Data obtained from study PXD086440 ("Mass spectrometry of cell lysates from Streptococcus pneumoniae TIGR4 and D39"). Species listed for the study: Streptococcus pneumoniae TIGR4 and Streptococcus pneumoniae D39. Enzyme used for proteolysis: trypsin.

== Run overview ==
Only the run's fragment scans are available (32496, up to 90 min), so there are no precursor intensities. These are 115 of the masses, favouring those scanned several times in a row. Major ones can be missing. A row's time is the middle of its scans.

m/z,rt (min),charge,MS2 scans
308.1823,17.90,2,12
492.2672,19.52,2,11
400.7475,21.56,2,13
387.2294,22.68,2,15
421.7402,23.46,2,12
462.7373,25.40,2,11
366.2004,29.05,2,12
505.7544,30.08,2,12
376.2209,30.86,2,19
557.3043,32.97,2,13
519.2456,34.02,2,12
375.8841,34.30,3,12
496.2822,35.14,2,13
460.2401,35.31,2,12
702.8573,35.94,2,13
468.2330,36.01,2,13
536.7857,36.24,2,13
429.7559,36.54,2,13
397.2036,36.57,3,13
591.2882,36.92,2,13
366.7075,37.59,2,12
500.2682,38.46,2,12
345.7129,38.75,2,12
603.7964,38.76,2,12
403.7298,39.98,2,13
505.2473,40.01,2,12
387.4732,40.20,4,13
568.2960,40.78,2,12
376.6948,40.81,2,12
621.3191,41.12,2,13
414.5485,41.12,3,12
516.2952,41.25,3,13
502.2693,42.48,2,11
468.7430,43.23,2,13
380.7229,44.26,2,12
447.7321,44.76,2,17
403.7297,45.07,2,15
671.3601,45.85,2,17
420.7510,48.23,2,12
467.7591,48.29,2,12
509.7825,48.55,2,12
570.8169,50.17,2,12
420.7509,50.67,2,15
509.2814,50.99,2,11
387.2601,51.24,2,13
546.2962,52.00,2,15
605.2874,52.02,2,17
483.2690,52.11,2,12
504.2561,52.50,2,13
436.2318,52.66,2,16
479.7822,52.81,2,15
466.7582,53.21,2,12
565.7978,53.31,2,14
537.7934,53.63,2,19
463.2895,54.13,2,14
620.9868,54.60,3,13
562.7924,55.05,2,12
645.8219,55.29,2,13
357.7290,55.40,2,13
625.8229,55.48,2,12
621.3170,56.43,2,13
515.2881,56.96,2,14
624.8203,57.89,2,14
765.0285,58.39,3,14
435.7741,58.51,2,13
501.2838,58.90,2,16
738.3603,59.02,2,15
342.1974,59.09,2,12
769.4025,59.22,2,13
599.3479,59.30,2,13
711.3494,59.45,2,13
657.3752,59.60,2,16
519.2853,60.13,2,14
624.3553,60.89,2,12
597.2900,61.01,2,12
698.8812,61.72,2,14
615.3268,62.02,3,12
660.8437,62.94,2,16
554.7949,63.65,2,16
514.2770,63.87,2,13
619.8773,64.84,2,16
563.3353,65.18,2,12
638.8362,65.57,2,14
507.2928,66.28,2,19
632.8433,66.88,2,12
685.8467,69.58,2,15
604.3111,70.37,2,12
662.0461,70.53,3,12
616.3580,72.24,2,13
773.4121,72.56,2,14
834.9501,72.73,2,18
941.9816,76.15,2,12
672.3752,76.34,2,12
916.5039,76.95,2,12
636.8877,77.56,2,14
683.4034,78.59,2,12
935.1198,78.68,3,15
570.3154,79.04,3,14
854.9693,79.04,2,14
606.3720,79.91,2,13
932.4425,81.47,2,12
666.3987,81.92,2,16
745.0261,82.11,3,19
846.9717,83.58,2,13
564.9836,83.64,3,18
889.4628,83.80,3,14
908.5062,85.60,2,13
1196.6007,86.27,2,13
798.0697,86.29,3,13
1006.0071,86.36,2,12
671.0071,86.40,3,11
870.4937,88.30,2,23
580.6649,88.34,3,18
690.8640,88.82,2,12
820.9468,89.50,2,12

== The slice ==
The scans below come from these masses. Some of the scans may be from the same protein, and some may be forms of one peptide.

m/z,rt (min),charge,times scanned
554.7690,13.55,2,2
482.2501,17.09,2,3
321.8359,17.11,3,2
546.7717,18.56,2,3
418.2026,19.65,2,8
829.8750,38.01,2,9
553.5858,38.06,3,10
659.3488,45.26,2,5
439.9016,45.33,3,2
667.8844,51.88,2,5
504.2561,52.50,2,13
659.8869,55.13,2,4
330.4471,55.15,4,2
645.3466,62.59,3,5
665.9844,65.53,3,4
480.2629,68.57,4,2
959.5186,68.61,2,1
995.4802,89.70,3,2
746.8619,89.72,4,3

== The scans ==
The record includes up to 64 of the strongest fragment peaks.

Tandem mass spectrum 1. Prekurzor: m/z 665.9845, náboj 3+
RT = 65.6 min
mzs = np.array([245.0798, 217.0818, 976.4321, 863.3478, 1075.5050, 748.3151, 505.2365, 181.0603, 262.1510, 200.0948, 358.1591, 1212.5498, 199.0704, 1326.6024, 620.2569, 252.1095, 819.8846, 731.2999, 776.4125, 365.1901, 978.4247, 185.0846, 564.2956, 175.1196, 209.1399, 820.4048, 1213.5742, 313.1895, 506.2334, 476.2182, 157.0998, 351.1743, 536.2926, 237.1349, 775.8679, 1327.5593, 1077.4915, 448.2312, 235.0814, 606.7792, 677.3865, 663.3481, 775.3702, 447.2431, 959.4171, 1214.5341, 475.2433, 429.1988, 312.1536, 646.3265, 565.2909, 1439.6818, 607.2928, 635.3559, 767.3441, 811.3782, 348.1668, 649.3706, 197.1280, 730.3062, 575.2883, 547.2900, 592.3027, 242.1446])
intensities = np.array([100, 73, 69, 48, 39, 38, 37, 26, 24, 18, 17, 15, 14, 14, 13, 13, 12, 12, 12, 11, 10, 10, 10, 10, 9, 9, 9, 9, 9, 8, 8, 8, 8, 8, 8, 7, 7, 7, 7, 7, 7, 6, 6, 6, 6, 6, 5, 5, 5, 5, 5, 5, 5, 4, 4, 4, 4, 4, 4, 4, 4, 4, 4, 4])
Marked peaks:
- y1 +R, 175.1196
- y2 +S, 262.1510
- y4 +NE, 505.2365
- y5 +D, 620.2569
- y6 +Q, 748.3151
- y7 +D, 863.3478
- y8 +I, 976.4321
- y9 +V, 1075.5050
- y10 +H, 1212.5498
- y10^2+, 606.7792
- y11 +N, 1326.6024
- y12 +L, 1439.6818
- y14^2+ +AQ, 819.8846
- b2 +DE, 245.0798
- b3 +L, 358.1591
- b4 +A, 429.1988
- y6-H2O, 730.3062
- y6-NH3, 731.2999
- y8-NH3, 959.4171
- y13-H2O^2+, 775.3702
- y13-NH3^2+, 775.8679
- y14-NH3^2+, 811.3782
- b7-NH3, 767.3441
- a2, 217.0818
- int HV-CO, 209.1399
- int HV, 237.1349
- int NH, 252.1095
- int LAQ, 313.1895
- int NHV, 351.1743
- int LNH, 365.1901
Suggested sequence: DELAQLNHVIDQDNESR
Conf.: 99%

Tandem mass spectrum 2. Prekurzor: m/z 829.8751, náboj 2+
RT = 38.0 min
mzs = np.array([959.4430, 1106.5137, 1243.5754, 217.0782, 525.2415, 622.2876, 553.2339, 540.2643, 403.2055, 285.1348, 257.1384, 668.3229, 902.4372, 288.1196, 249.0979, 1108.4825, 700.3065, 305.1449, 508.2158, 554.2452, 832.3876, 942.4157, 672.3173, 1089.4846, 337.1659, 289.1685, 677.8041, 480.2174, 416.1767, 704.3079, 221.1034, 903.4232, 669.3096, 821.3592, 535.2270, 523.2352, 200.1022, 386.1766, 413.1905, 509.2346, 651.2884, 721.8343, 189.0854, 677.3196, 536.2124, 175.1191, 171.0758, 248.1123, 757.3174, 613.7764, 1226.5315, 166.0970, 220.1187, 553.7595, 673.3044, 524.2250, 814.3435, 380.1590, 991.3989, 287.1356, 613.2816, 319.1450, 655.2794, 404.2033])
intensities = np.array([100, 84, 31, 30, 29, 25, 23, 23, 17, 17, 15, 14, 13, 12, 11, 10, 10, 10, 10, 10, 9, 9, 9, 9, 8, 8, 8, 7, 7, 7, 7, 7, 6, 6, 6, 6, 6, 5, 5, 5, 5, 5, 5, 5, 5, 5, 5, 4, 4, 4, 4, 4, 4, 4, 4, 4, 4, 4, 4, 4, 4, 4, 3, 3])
Marked peaks:
- y1 +R, 175.1191
- y4 +NGG, 403.2055
- y5 +H, 540.2643
- y6 +Q, 668.3229
- y9 +GAY, 959.4430
- y10 +F, 1106.5137
- y10^2+, 553.7595
- y11 +H, 1243.5754
- y11^2+, 622.2876
- y13^2+ +AQ, 721.8343
- b2 +TD, 217.0782
- b3 +A, 288.1196
- b4 +Q, 416.1767
- b5 +H, 553.2339
- b6 +F, 700.3065
- b7 +G, 757.3174
- y4-NH3, 386.1766
- y5-NH3, 523.2352
- y6-NH3, 651.2884
- y9-NH3, 942.4157
- y10-NH3, 1089.4846
- y11-NH3, 1226.5315
- y11-NH3^2+, 613.7764
- y12-NH3^2+, 677.8041
- b5-H2O, 535.2270
- b5-NH3, 536.2124
- a2, 189.0854
- a5, 525.2415
- precursor-NH3^2+, 821.3592
- int AQ, 200.1022
- int HF-CO, 257.1384
- int HF, 285.1348
- int QHF, 413.1905
Suggested sequence: TDAQHFGAYQHNGGR
Conf.: 99%

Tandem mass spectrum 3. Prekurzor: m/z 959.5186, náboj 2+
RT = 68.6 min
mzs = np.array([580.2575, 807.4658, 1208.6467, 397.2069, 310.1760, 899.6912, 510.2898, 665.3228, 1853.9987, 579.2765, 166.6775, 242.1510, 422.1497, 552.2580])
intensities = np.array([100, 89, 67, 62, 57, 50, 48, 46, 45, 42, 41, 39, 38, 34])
Marked peaks:
- y2 +YK, 310.1760
- y3 +S, 397.2069
- y4 +L, 510.2898
- y7 +PTV, 807.4658
- b2 +QL, 242.1510
- b11, 1208.6467
- b5-H2O, 579.2765
- b5-NH3, 580.2575
Suggested sequence: QLSMHIAAMKPTVLSYK
Conf.: 45%
Close rivals: QISMHIAAMKPTVLSYK [45%]
The I/L forms fit the peaks equally well.

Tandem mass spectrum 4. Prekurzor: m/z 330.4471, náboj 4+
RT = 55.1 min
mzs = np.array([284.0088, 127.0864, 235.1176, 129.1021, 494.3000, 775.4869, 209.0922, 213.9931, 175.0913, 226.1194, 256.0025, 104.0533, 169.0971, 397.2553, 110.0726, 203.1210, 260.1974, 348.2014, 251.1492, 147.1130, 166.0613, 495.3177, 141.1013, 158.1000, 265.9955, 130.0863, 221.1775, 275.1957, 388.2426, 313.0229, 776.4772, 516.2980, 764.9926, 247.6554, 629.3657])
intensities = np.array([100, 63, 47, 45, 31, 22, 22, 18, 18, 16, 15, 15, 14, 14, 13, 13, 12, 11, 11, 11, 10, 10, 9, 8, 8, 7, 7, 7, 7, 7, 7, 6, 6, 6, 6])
Marked peaks:
- y1 +K, 147.1130
- y2 +L, 260.1974
- y3 +H, 397.2553
- y4 +P, 494.3000
- y4^2+, 247.6554
- y7 +PAL, 775.4869
- y7^2+, 388.2426
- y1-H2O, 129.1021
- y1-NH3, 130.0863
- a2, 175.0913
- int LPH, 348.2014
- Imm-M, 104.0533
- Imm-H, 110.0726
Suggested sequence: AMVNKPALPHLK
Conf.: 90%

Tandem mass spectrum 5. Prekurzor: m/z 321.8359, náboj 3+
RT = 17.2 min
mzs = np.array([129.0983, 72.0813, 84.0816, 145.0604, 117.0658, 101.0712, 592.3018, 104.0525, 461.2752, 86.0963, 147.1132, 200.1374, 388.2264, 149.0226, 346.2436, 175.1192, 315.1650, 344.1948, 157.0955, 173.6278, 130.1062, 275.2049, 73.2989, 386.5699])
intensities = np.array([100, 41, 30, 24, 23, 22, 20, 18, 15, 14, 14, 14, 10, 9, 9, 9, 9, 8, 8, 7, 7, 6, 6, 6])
Marked peaks:
- y1 +K, 147.1132
- y2 +K, 275.2049
- y3 +A, 346.2436
- y3^2+, 173.6278
- y4 +D, 461.2752
- y5 +M, 592.3018
- b2 +SG, 145.0604
- a2, 117.0658
- int GV, 157.0955
- int AK, 200.1374
- int DAK, 315.1650
- Imm-V, 72.0813
- Imm-K-NH3, 84.0816
- Imm-M, 104.0525
Suggested sequence: SGAGVMDAKK
Conf.: 99%

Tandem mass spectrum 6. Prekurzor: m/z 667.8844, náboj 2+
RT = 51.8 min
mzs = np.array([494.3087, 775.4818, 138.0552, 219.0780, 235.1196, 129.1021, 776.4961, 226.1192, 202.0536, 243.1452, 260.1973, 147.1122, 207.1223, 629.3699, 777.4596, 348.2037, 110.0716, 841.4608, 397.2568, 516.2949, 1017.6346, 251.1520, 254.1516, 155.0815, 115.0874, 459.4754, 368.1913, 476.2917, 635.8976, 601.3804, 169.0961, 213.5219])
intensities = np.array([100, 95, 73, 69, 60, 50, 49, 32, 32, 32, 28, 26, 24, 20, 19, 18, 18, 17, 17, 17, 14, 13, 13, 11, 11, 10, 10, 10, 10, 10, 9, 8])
Relative to scan 4, the neutral mass is about 15.99 Da heavier. Shared peaks include scan 4's y1, y2, y3, y4 and y7.
Marked peaks:
- y1 +K, 147.1122
- y2 +L, 260.1973
- y3 +H, 397.2568
- y4 +P, 494.3087
- y7 +PAL, 775.4818
- b2 +AM[Oxidation], 219.0780
- b8, 841.4608
- y1-H2O, 129.1021
- b2-CH4SO, 155.0815
- b3-CH4SO, 254.1516
- b4-CH4SO, 368.1913
- b8-CH4SO, 777.4596
- int PA, 169.0961
- int PH-CO, 207.1223
- int PH, 235.1196
- int NK, 243.1452
- int HL, 251.1520
- int LPH, 348.2037
- int PALPH, 516.2949
- Imm-H, 110.0716
Suggested sequence: AM[Oxidation]VNKPALPHLK
Conf.: 99%

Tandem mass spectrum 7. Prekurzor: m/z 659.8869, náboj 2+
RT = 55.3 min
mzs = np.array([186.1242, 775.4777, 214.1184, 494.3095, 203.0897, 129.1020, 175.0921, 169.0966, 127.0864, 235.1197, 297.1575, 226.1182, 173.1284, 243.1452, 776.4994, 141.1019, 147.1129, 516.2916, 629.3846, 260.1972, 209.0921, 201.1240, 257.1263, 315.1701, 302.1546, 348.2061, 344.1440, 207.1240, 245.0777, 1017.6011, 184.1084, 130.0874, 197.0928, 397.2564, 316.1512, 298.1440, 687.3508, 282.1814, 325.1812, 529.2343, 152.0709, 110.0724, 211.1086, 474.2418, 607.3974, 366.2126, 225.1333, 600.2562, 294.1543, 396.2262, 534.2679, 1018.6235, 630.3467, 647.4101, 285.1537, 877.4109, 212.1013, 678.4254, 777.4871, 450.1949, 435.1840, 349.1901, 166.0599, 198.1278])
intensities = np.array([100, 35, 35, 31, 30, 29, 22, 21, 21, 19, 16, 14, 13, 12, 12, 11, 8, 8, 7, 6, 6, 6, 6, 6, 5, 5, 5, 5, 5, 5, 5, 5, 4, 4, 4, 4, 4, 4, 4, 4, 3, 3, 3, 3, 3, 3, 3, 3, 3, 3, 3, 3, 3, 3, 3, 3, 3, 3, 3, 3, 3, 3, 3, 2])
The same neutral mass as scan 4, at another charge and at about the same time. The peaks in common include scan 4's y1, y2, y3, y4 and y7.
Marked peaks:
- y1 +K, 147.1129
- y2 +L, 260.1972
- y3 +H, 397.2564
- y4 +P, 494.3095
- y5 +L, 607.3974
- y6 +A, 678.4254
- y7 +P, 775.4777
- b3 +AMV, 302.1546
- y1-H2O, 129.1020
- y1-NH3, 130.0874
- a2, 175.0921
- int PAL, 282.1814
- int LPH, 348.2061
- int PALPH, 516.2916
- Imm-H, 110.0724
Suggested sequence: AMVNKPALPHLK
Conf.: 99%

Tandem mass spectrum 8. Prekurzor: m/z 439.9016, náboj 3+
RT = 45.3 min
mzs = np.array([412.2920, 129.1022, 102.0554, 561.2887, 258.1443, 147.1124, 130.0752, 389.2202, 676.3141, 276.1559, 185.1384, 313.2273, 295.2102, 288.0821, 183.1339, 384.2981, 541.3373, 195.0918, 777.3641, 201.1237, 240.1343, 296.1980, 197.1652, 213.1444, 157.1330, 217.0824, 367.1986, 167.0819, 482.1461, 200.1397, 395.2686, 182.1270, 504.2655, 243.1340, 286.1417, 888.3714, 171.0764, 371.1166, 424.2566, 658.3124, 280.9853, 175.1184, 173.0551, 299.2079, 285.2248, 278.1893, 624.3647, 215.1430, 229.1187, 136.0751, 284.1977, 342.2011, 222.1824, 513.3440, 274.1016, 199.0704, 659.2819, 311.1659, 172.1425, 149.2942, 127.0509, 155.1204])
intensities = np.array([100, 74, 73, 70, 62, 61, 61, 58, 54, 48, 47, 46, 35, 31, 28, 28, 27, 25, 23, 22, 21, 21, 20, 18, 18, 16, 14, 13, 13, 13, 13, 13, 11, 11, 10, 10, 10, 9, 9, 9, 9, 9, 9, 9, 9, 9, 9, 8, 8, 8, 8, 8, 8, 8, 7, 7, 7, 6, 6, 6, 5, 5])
Marked peaks:
- y1 +K, 147.1124
- y2 +E, 276.1559
- y4 +DI, 504.2655
- y5 +G, 561.2887
- y6 +D, 676.3141
- y7 +T, 777.3641
- b2 +KA, 200.1397
- b3 +L, 313.2273
- b4 +V, 412.2920
- b5 +E, 541.3373
- y1-H2O, 129.1022
- y2-H2O, 258.1443
- y6-H2O, 658.3124
- y6-NH3, 659.2819
- b2-H2O, 182.1270
- b3-H2O, 295.2102
- b3-NH3, 296.1980
- b4-NH3, 395.2686
- b6-H2O, 624.3647
- a2, 172.1425
- a3, 285.2248
- a4, 384.2981
- a5, 513.3440
- int DG, 173.0551
- int TD-H2O, 199.0704
- int VE-CO, 201.1237
- int TD, 217.0824
- int VE, 229.1187
- int IE, 243.1340
- int TDG, 274.1016
- int ALV, 284.1977
- int GDI, 286.1417
- int DGD, 288.0821
- int LVE, 342.2011
- Imm-E, 102.0554
Suggested sequence: KALVETDGDIEK
Conf.: 99%

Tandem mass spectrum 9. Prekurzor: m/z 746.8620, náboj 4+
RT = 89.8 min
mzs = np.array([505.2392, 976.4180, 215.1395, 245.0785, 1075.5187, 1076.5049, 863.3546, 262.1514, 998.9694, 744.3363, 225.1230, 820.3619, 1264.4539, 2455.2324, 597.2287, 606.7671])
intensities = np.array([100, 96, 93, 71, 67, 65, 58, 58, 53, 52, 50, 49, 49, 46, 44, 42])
Compared with scan 1, this peptide measures about 988.49 Da heavier. Shared peaks include scan 1's y2, y4, y7, y8 and y9.
Marked peaks:
- y2 +SR, 262.1514
- y4 +NE, 505.2392
- y7 +DQD, 863.3546
- y8 +I, 976.4180
- y9 +V, 1075.5187
- b2-H2O, 225.1230
- b6-H2O, 744.3363
- a2, 215.1395
- int DE, 245.0785
Suggested sequence: ELDEQFVKDELAQLNHVIDQDNESR
Conf.: 60%

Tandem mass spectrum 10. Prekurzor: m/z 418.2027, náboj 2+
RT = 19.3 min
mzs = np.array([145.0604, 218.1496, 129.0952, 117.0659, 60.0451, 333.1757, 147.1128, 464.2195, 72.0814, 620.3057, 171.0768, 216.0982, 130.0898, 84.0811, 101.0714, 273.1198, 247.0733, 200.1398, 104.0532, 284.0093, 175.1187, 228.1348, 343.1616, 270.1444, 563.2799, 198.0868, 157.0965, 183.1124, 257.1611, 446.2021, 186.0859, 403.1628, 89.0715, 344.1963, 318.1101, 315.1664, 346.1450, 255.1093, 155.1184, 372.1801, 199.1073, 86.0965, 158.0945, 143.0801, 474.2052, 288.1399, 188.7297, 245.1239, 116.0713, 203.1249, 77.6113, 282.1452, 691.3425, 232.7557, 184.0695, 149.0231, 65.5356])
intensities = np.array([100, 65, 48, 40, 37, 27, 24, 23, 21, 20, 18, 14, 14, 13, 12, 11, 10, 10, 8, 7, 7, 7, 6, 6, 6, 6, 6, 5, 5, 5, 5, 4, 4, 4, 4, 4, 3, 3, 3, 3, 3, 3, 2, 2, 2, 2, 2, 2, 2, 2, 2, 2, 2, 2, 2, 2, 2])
Relative to scan 5, this peptide measures about 128.10 Da lighter. Shared peaks include scan 5's b2 and y1. Shifted by that mass: that scan's y3 to 218.1496 (y2 here), y4 to 333.1757 (y3 here).
Marked peaks:
- y1 +K, 147.1128
- y2 +A, 218.1496
- y3 +D, 333.1757
- y4 +M, 464.2195
- y5 +V, 563.2799
- y5^2+, 282.1452
- y6 +G, 620.3057
- y7 +A, 691.3425
- b2 +SG, 145.0604
- b3 +A, 216.0982
- b4 +G, 273.1198
- y2-H2O, 200.1398
- y3-H2O, 315.1664
- y4-H2O, 446.2021
- b3-H2O, 198.0868
- b4-H2O, 255.1093
- a1, 60.0451
- a2, 117.0659
- a4, 245.1239
- int GV, 157.0965
- int GAG, 186.0859
- int AGV, 228.1348
- int MD, 247.0733
- int MDA, 318.1101
- int VMD, 346.1450
- int GVMD, 403.1628
- Imm-V, 72.0814
- Imm-K-NH3, 84.0811
- Imm-M, 104.0532
Suggested sequence: SGAGVMDAK
Conf.: 99%

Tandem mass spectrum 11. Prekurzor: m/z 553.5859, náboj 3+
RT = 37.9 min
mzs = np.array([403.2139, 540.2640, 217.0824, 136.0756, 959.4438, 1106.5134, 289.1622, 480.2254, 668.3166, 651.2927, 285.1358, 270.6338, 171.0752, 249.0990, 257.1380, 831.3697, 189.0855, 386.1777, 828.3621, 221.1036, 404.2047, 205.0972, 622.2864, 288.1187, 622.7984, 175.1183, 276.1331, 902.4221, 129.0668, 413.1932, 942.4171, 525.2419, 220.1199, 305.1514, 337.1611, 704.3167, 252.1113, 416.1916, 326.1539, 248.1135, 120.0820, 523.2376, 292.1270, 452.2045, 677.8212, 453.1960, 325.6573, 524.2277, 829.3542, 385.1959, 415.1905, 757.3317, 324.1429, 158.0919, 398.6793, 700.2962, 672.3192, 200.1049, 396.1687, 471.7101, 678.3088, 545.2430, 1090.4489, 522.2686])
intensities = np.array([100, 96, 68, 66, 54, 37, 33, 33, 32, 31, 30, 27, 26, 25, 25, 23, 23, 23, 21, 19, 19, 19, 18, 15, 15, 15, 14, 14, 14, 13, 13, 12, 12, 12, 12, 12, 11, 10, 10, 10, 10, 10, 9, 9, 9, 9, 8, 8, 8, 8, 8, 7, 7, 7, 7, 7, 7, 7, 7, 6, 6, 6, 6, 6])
Same neutral mass as scan 2, in a different charge state and at about the same time. The peaks in common include scan 2's b6, b7, y1, y5, y6, y9, y10 and y11^2+.
Marked peaks:
- y1 +R, 175.1183
- y3 +GG, 289.1622
- y5 +HN, 540.2640
- y5^2+, 270.6338
- y6 +Q, 668.3166
- y7^2+ +Y, 416.1916
- y8 +A, 902.4221
- y9 +G, 959.4438
- y9^2+, 480.2254
- y10 +F, 1106.5134
- y11^2+ +H, 622.2864
- b2 +TD, 217.0824
- b3 +A, 288.1187
- b6 +QHF, 700.2962
- b7 +G, 757.3317
- b8 +A, 828.3621
- y1-NH3, 158.0919
- y4-H2O, 385.1959
- y4-NH3, 386.1777
- y5-NH3, 523.2376
- y6-NH3, 651.2927
- y6-NH3^2+, 326.1539
- y9-NH3, 942.4171
- y9-NH3^2+, 471.7101
- y10-NH3^2+, 545.2430
- a2, 189.0855
- int GA, 129.0668
- int AQ, 200.1049
- int FG, 205.0972
- int HN, 252.1113
- int HF-CO, 257.1380
- int FGA, 276.1331
- int HF, 285.1358
- int YQ, 292.1270
- int AQH, 337.1611
- int QHF, 413.1932
- Imm-F, 120.0820
- Imm-Y, 136.0756
Suggested sequence: TDAQHFGAYQHNGGR
Conf.: 99%

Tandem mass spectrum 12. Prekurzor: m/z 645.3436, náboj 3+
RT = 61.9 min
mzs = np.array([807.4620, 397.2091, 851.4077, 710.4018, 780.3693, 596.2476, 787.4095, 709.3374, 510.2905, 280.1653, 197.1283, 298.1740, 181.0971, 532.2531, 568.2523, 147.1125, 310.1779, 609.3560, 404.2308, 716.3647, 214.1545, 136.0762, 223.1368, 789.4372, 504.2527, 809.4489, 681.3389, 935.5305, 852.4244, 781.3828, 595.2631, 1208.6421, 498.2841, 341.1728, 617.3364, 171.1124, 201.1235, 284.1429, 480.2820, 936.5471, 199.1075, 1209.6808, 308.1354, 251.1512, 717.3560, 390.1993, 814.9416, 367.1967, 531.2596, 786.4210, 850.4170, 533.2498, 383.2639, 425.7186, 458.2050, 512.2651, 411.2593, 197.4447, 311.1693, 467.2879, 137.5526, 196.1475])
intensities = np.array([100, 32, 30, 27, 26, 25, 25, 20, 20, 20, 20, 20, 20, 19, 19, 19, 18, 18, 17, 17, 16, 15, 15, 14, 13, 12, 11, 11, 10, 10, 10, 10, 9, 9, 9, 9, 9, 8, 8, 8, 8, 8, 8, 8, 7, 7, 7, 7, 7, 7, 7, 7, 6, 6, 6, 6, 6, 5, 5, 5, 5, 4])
Marked peaks:
- y1 +K, 147.1125
- y2 +Y, 310.1779
- y3 +S, 397.2091
- y3^2+, 199.1075
- y4 +L, 510.2905
- y5 +V, 609.3560
- y6 +T, 710.4018
- y7 +P, 807.4620
- y7^2+, 404.2308
- y7-H2O, 789.4372
- b3-H2O, 311.1693
- b4-H2O, 458.2050
- b5-H2O, 595.2631
- b5-NH3, 596.2476
- b6-NH3, 709.3374
- b7-NH3, 780.3693
- b7-H2O^2+, 390.1993
- b8-H2O, 850.4170
- b8-NH3, 851.4077
- b8-H2O^2+, 425.7186
- a2, 214.1545
- int LS, 201.1235
- int HI, 251.1512
- int PTV-H2O, 280.1653
- int PTV, 298.1740
- int PTVL, 411.2593
- Imm-Y, 136.0762
Suggested sequence: QLSM[Oxidation]HIAAMKPTVLSYK
Conf.: 90%

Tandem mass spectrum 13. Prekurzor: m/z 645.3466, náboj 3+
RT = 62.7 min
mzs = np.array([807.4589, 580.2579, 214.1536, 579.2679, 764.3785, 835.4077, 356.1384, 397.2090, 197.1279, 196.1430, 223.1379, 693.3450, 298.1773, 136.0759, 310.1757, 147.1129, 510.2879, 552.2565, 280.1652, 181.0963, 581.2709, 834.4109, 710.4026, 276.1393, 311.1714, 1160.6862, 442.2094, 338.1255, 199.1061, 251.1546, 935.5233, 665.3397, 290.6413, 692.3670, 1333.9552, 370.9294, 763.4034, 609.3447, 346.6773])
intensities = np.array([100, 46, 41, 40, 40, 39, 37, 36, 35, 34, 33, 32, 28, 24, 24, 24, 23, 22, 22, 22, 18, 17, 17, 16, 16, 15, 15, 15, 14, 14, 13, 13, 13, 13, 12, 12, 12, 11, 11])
Same precursor as scan 12. A modification may sit on another residue here, which would move the fragments between the two sites. Recurring here: that scan's y1, y2, y3, y3^2+, y4, y6 and y7.
Marked peaks:
- y1 +K, 147.1129
- y2 +Y, 310.1757
- y3 +S, 397.2090
- y3^2+, 199.1061
- y4 +L, 510.2879
- y6 +TV, 710.4026
- y7 +P, 807.4589
- b3-H2O, 311.1714
- b4-H2O, 442.2094
- b5-H2O, 579.2679
- b5-NH3, 580.2579
- b6-H2O, 692.3670
- b6-NH3, 693.3450
- b6-H2O^2+, 346.6773
- b7-H2O, 763.4034
- b7-NH3, 764.3785
- b8-NH3, 835.4077
- a2, 214.1536
- int M[Oxidation]K, 276.1393
- int PTV-H2O, 280.1652
- int PTV, 298.1773
- int SMH-H2O, 338.1255
- int SMH, 356.1384
- Imm-Y, 136.0759
Suggested sequence: QLSMHIAAM[Oxidation]KPTVLSYK
Conf.: 90%

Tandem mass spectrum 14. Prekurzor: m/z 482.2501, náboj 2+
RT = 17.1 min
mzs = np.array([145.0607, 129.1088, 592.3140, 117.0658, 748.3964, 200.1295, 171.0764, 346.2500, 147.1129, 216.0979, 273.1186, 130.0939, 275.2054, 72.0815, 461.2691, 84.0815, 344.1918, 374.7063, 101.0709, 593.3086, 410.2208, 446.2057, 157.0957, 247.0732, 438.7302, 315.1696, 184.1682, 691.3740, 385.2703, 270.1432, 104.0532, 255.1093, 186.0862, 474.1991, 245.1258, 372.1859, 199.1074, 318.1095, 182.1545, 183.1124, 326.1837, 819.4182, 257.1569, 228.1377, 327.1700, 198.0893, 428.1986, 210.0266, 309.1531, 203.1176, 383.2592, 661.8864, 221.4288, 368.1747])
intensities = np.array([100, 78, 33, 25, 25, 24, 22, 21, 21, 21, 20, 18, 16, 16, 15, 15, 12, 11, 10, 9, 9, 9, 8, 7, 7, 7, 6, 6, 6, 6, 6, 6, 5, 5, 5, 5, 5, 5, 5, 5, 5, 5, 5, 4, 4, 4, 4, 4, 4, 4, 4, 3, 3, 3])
Same neutral mass as scan 5, at another charge and at about the same time. Recurring here: scan 5's b2, y1, y2, y3, y4 and y5.
Marked peaks:
- y1 +K, 147.1129
- y2 +K, 275.2054
- y3 +A, 346.2500
- y4 +D, 461.2691
- y5 +M, 592.3140
- y6 +V, 691.3740
- y7 +G, 748.3964
- y7^2+, 374.7063
- y8^2+ +A, 410.2208
- y9^2+ +G, 438.7302
- b2 +SG, 145.0607
- b3 +A, 216.0979
- b4 +G, 273.1186
- b5 +V, 372.1859
- b3-H2O, 198.0893
- b4-H2O, 255.1093
- a2, 117.0658
- a4, 245.1258
- a5, 344.1918
- int GV, 157.0957
- int GAG, 186.0862
- int MD, 247.0732
- int MDA, 318.1095
- int MDAK, 446.2057
- Imm-V, 72.0815
- Imm-K-NH3, 84.0815
- Imm-M, 104.0532
Suggested sequence: SGAGVMDAKK
Conf.: 99%

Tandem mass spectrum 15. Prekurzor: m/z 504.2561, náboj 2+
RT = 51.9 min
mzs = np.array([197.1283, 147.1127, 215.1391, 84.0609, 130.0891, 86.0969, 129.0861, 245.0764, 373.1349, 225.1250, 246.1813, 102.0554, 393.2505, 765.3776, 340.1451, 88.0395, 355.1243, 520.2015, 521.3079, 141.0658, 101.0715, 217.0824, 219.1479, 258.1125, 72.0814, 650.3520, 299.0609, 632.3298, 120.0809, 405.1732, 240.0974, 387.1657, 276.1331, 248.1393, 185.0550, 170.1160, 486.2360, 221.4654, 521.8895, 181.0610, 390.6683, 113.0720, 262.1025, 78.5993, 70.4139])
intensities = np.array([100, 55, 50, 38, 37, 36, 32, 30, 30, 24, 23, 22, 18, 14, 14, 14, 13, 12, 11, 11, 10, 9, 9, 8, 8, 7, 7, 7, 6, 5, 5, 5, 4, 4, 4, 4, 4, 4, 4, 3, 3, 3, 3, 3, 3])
Marked peaks:
- y1 +K, 147.1127
- y2 +V, 246.1813
- y3 +F, 393.2505
- y4 +Q, 521.3079
- y5 +E, 650.3520
- y6 +D, 765.3776
- b2-H2O, 225.1250
- a1, 102.0554
- a2, 215.1391
- int DE-CO, 217.0824
- int DE, 245.0764
- int QF-CO, 248.1393
- int QF, 276.1331
- int DEQ-H2O, 355.1243
- int DEQ, 373.1349
- int DEQF, 520.2015
- Imm-V, 72.0814
- Imm-L/I, 86.0969
- Imm-D, 88.0395
- Imm-Q, 101.0715
- Imm-F, 120.0809
Suggested sequence: ELDEQFVK
Conf.: 99%

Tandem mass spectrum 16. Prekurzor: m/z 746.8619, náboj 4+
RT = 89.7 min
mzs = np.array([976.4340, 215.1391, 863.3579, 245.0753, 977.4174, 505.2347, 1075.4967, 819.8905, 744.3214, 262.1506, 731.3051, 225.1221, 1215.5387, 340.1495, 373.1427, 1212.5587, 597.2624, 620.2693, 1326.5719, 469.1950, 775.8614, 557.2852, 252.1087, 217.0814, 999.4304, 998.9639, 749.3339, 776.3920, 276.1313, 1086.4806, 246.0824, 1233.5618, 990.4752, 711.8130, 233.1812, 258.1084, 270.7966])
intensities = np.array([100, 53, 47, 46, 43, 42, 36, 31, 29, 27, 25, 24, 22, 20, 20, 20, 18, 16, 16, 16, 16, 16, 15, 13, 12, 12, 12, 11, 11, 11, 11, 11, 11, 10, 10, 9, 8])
Compared with scan 1, the neutral mass is about 988.49 Da heavier. Recurring here: that scan's y2, y4, y5, y7, y8, y9, y10 and y14^2+. Shifted by that mass: that scan's b2 to 1233.5618 (b10 here).
Marked peaks:
- y2 +SR, 262.1506
- y4 +NE, 505.2347
- y5 +D, 620.2693
- y7 +DQ, 863.3579
- y8 +I, 976.4340
- y9 +V, 1075.4967
- y10 +H, 1212.5587
- y14^2+, 819.8905
- b10, 1233.5618
- y6-NH3, 731.3051
- y13-NH3^2+, 775.8614
- b2-H2O, 225.1221
- b3-H2O, 340.1495
- b4-H2O, 469.1950
- b6-H2O, 744.3214
- b10-H2O, 1215.5387
- a2, 215.1391
- int ES, 217.0814
- int DE, 245.0753
- int NH, 252.1087
- int EQ, 258.1084
- int QF, 276.1313
Suggested sequence: ELDEQFVKDELAQLNHVIDQDNESR
Conf.: 90%

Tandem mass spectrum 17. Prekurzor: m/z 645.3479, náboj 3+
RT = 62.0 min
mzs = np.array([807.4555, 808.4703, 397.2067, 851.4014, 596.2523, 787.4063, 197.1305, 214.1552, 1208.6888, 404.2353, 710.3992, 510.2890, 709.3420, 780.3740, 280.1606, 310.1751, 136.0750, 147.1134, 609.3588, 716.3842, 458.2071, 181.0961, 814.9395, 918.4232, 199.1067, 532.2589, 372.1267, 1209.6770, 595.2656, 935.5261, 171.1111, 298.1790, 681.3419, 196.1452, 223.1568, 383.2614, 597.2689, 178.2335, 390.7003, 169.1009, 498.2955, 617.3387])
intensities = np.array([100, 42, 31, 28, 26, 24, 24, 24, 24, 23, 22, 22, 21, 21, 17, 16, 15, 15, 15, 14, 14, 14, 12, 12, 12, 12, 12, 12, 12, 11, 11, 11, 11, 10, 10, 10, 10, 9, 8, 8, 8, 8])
Marked peaks:
- y1 +K, 147.1134
- y2 +Y, 310.1751
- y3 +S, 397.2067
- y3^2+, 199.1067
- y4 +L, 510.2890
- y5 +V, 609.3588
- y6 +T, 710.3992
- y7 +P, 807.4555
- y7^2+, 404.2353
- y11, 1208.6888
- b4-H2O, 458.2071
- b5-H2O, 595.2656
- b5-NH3, 596.2523
- b6-NH3, 709.3420
- b7-NH3, 780.3740
- b8-NH3, 851.4014
- a2, 214.1552
- Imm-Y, 136.0750
Suggested sequence: QLSM[Oxidation]HIAAMKPTVLSYK
Conf.: 50%
Close rivals: QISM[Oxidation]HIAAMKPTVLSYK [50%]
The I/L forms fit the peaks equally well.

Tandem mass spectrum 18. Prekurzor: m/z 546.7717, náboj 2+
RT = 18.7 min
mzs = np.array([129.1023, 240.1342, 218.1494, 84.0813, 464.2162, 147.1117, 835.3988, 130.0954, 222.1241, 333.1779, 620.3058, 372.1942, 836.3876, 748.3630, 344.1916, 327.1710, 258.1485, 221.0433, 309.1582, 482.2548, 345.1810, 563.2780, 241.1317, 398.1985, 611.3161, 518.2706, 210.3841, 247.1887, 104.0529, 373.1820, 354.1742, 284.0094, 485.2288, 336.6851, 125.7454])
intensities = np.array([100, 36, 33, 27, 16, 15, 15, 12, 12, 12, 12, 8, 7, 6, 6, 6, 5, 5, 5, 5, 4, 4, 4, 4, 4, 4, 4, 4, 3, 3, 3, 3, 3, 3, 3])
Compared with scan 10, the neutral mass is about 257.14 Da heavier. Recurring here: scan 10's y1, y2, y3, y4, y5 and y6.
Marked peaks:
- y1 +K, 147.1117
- y2 +A, 218.1494
- y3 +D, 333.1779
- y4 +M, 464.2162
- y5 +V, 563.2780
- y6 +G, 620.3058
- y8 +GA, 748.3630
- y9 +S, 835.3988
- y10^2+ +K, 482.2548
- b2 +EK, 258.1485
- b3 +S, 345.1810
- y1-H2O, 129.1023
- b2-H2O, 240.1342
- b3-H2O, 327.1710
- b7-H2O, 611.3161
- int KSGA, 344.1916
- Imm-K-NH3, 84.0813
- Imm-M, 104.0529
Suggested sequence: EKSGAGVMDAK
Conf.: 99%

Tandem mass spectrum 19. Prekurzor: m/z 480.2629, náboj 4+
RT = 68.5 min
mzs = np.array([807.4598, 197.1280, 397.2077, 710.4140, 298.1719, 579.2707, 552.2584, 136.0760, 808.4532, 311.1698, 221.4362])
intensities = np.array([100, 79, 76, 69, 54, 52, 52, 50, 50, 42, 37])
Marked peaks:
- y3 +SYK, 397.2077
- y6 +TVL, 710.4140
- y7 +P, 807.4598
- b3-H2O, 311.1698
- b5-H2O, 579.2707
- Imm-Y, 136.0760
Suggested sequence: QLSMHIAAMKPTVLSYK
Conf.: 30%
Close rivals: QISMHIAAMKPTVLSYK [30%]
The I/L forms fit the peaks equally well.

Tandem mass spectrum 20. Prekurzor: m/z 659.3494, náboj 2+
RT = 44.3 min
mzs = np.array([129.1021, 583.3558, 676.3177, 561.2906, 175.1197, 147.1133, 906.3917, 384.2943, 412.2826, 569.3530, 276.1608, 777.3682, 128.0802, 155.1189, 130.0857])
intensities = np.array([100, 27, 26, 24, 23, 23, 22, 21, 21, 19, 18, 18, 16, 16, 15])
Same neutral mass as scan 8, at another charge. The peaks in common include that scan's y1, y2, y5, y6 and y7.
Marked peaks:
- y1 +K, 147.1133
- y2 +E, 276.1608
- y5 +GDI, 561.2906
- y6 +D, 676.3177
- y7 +T, 777.3682
- y1-H2O, 129.1021
- y1-NH3, 130.0857
Suggested sequence: KALVETDGDIEK
Conf.: 99%

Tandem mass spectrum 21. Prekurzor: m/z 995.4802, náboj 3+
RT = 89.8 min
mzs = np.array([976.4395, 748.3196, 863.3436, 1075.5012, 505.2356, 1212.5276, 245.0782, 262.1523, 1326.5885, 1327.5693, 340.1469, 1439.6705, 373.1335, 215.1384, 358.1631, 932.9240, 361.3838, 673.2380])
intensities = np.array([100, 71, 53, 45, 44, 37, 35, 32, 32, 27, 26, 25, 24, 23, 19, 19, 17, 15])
The same neutral mass as scan 16, at another charge and at about the same time. The peaks in common include scan 16's y2, y4, y7, y8 and y9.
Marked peaks:
- y2 +SR, 262.1523
- y4 +NE, 505.2356
- y6 +QD, 748.3196
- y7 +D, 863.3436
- y8 +I, 976.4395
- y9 +V, 1075.5012
- y11 +NH, 1326.5885
- y12 +L, 1439.6705
- b3 +ELD, 358.1631
- b3-H2O, 340.1469
- a2, 215.1384
- int DE, 245.0782
- int DEQ, 373.1335
Suggested sequence: ELDEQFVKDELAQLNHVIDQDNESR
Conf.: 90%

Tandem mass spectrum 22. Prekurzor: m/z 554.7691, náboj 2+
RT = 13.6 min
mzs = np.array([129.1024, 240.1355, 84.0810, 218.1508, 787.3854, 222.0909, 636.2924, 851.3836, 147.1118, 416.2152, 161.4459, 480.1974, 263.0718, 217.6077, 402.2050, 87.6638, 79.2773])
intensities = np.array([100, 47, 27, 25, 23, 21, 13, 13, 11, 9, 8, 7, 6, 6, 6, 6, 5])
Against scan 18, the neutral mass is about 15.99 Da heavier. Recurring here: that scan's y1 and y2. Shifted by that mass: scan 18's y6 to 636.2924, y9 to 851.3836.
Marked peaks:
- y1 +K, 147.1118
- y2 +A, 218.1508
- y6, 636.2924
- y9 +SGA, 851.3836
- b4, 402.2050
- y1-H2O, 129.1024
- y9-CH4SO, 787.3854
- b2-H2O, 240.1355
- Imm-K-NH3, 84.0810
Suggested sequence: EKSGAGVM[Oxidation]DAK
Conf.: 99%

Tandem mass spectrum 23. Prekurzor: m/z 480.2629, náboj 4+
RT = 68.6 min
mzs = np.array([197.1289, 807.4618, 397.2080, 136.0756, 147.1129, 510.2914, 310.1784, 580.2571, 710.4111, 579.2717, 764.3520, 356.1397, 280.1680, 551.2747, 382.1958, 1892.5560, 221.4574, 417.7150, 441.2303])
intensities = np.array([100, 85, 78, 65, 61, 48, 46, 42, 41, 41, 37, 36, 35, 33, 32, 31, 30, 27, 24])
Marked peaks:
- y1 +K, 147.1129
- y2 +Y, 310.1784
- y3 +S, 397.2080
- y4 +L, 510.2914
- y6 +TV, 710.4111
- y7 +P, 807.4618
- b5-H2O, 579.2717
- b5-NH3, 580.2571
- b7-H2O^2+, 382.1958
- b8-H2O^2+, 417.7150
- int SMH, 356.1397
- Imm-Y, 136.0756
Suggested sequence: QLSMHIAAMKPTVLSYK
Conf.: 45%
Close rivals: QISMHIAAMKPTVLSYK [45%]
The I/L forms fit the peaks equally well.

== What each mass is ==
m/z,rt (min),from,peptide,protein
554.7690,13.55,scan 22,EKSGAGVM[Oxidation]DAK,tsf
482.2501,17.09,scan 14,SGAGVMDAKK,tsf
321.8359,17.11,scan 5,SGAGVMDAKK,tsf
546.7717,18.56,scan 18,EKSGAGVMDAK,tsf
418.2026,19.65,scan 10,SGAGVMDAK,tsf
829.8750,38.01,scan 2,TDAQHFGAYQHNGGR,tsf
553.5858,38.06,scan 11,TDAQHFGAYQHNGGR,tsf
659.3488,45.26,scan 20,KALVETDGDIEK,tsf
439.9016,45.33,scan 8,KALVETDGDIEK,tsf
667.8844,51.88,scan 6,AM[Oxidation]VNKPALPHLK,tsf
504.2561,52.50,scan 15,ELDEQFVK,tsf
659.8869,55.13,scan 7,AMVNKPALPHLK,tsf
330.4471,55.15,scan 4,AMVNKPALPHLK,tsf
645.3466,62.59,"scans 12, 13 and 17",QLSMHIAAM[Oxidation]KPTVLSYK,tsf
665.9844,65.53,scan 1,DELAQLNHVIDQDNESR,tsf
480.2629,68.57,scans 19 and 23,QLSMHIAAMKPTVLSYK (I or L uncertain),tsf
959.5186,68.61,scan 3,QLSMHIAAMKPTVLSYK (I or L uncertain),tsf
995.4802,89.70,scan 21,ELDEQFVKDELAQLNHVIDQDNESR,tsf
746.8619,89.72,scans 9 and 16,ELDEQFVKDELAQLNHVIDQDNESR,tsf

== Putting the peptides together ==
- Scans 1, 2, 3, 4, 5, 6, 7, 8, 10, 11, 12, 13, 14, 15, 16, 17, 18, 20, 21, 22 and 23: 10 peptides of Elongation factor Ts (tsf, Q04HW4). These scans cover residues 14-36, 148-162 and 179-232 of its 346 residues. Scans 9 and 19 may belong here too.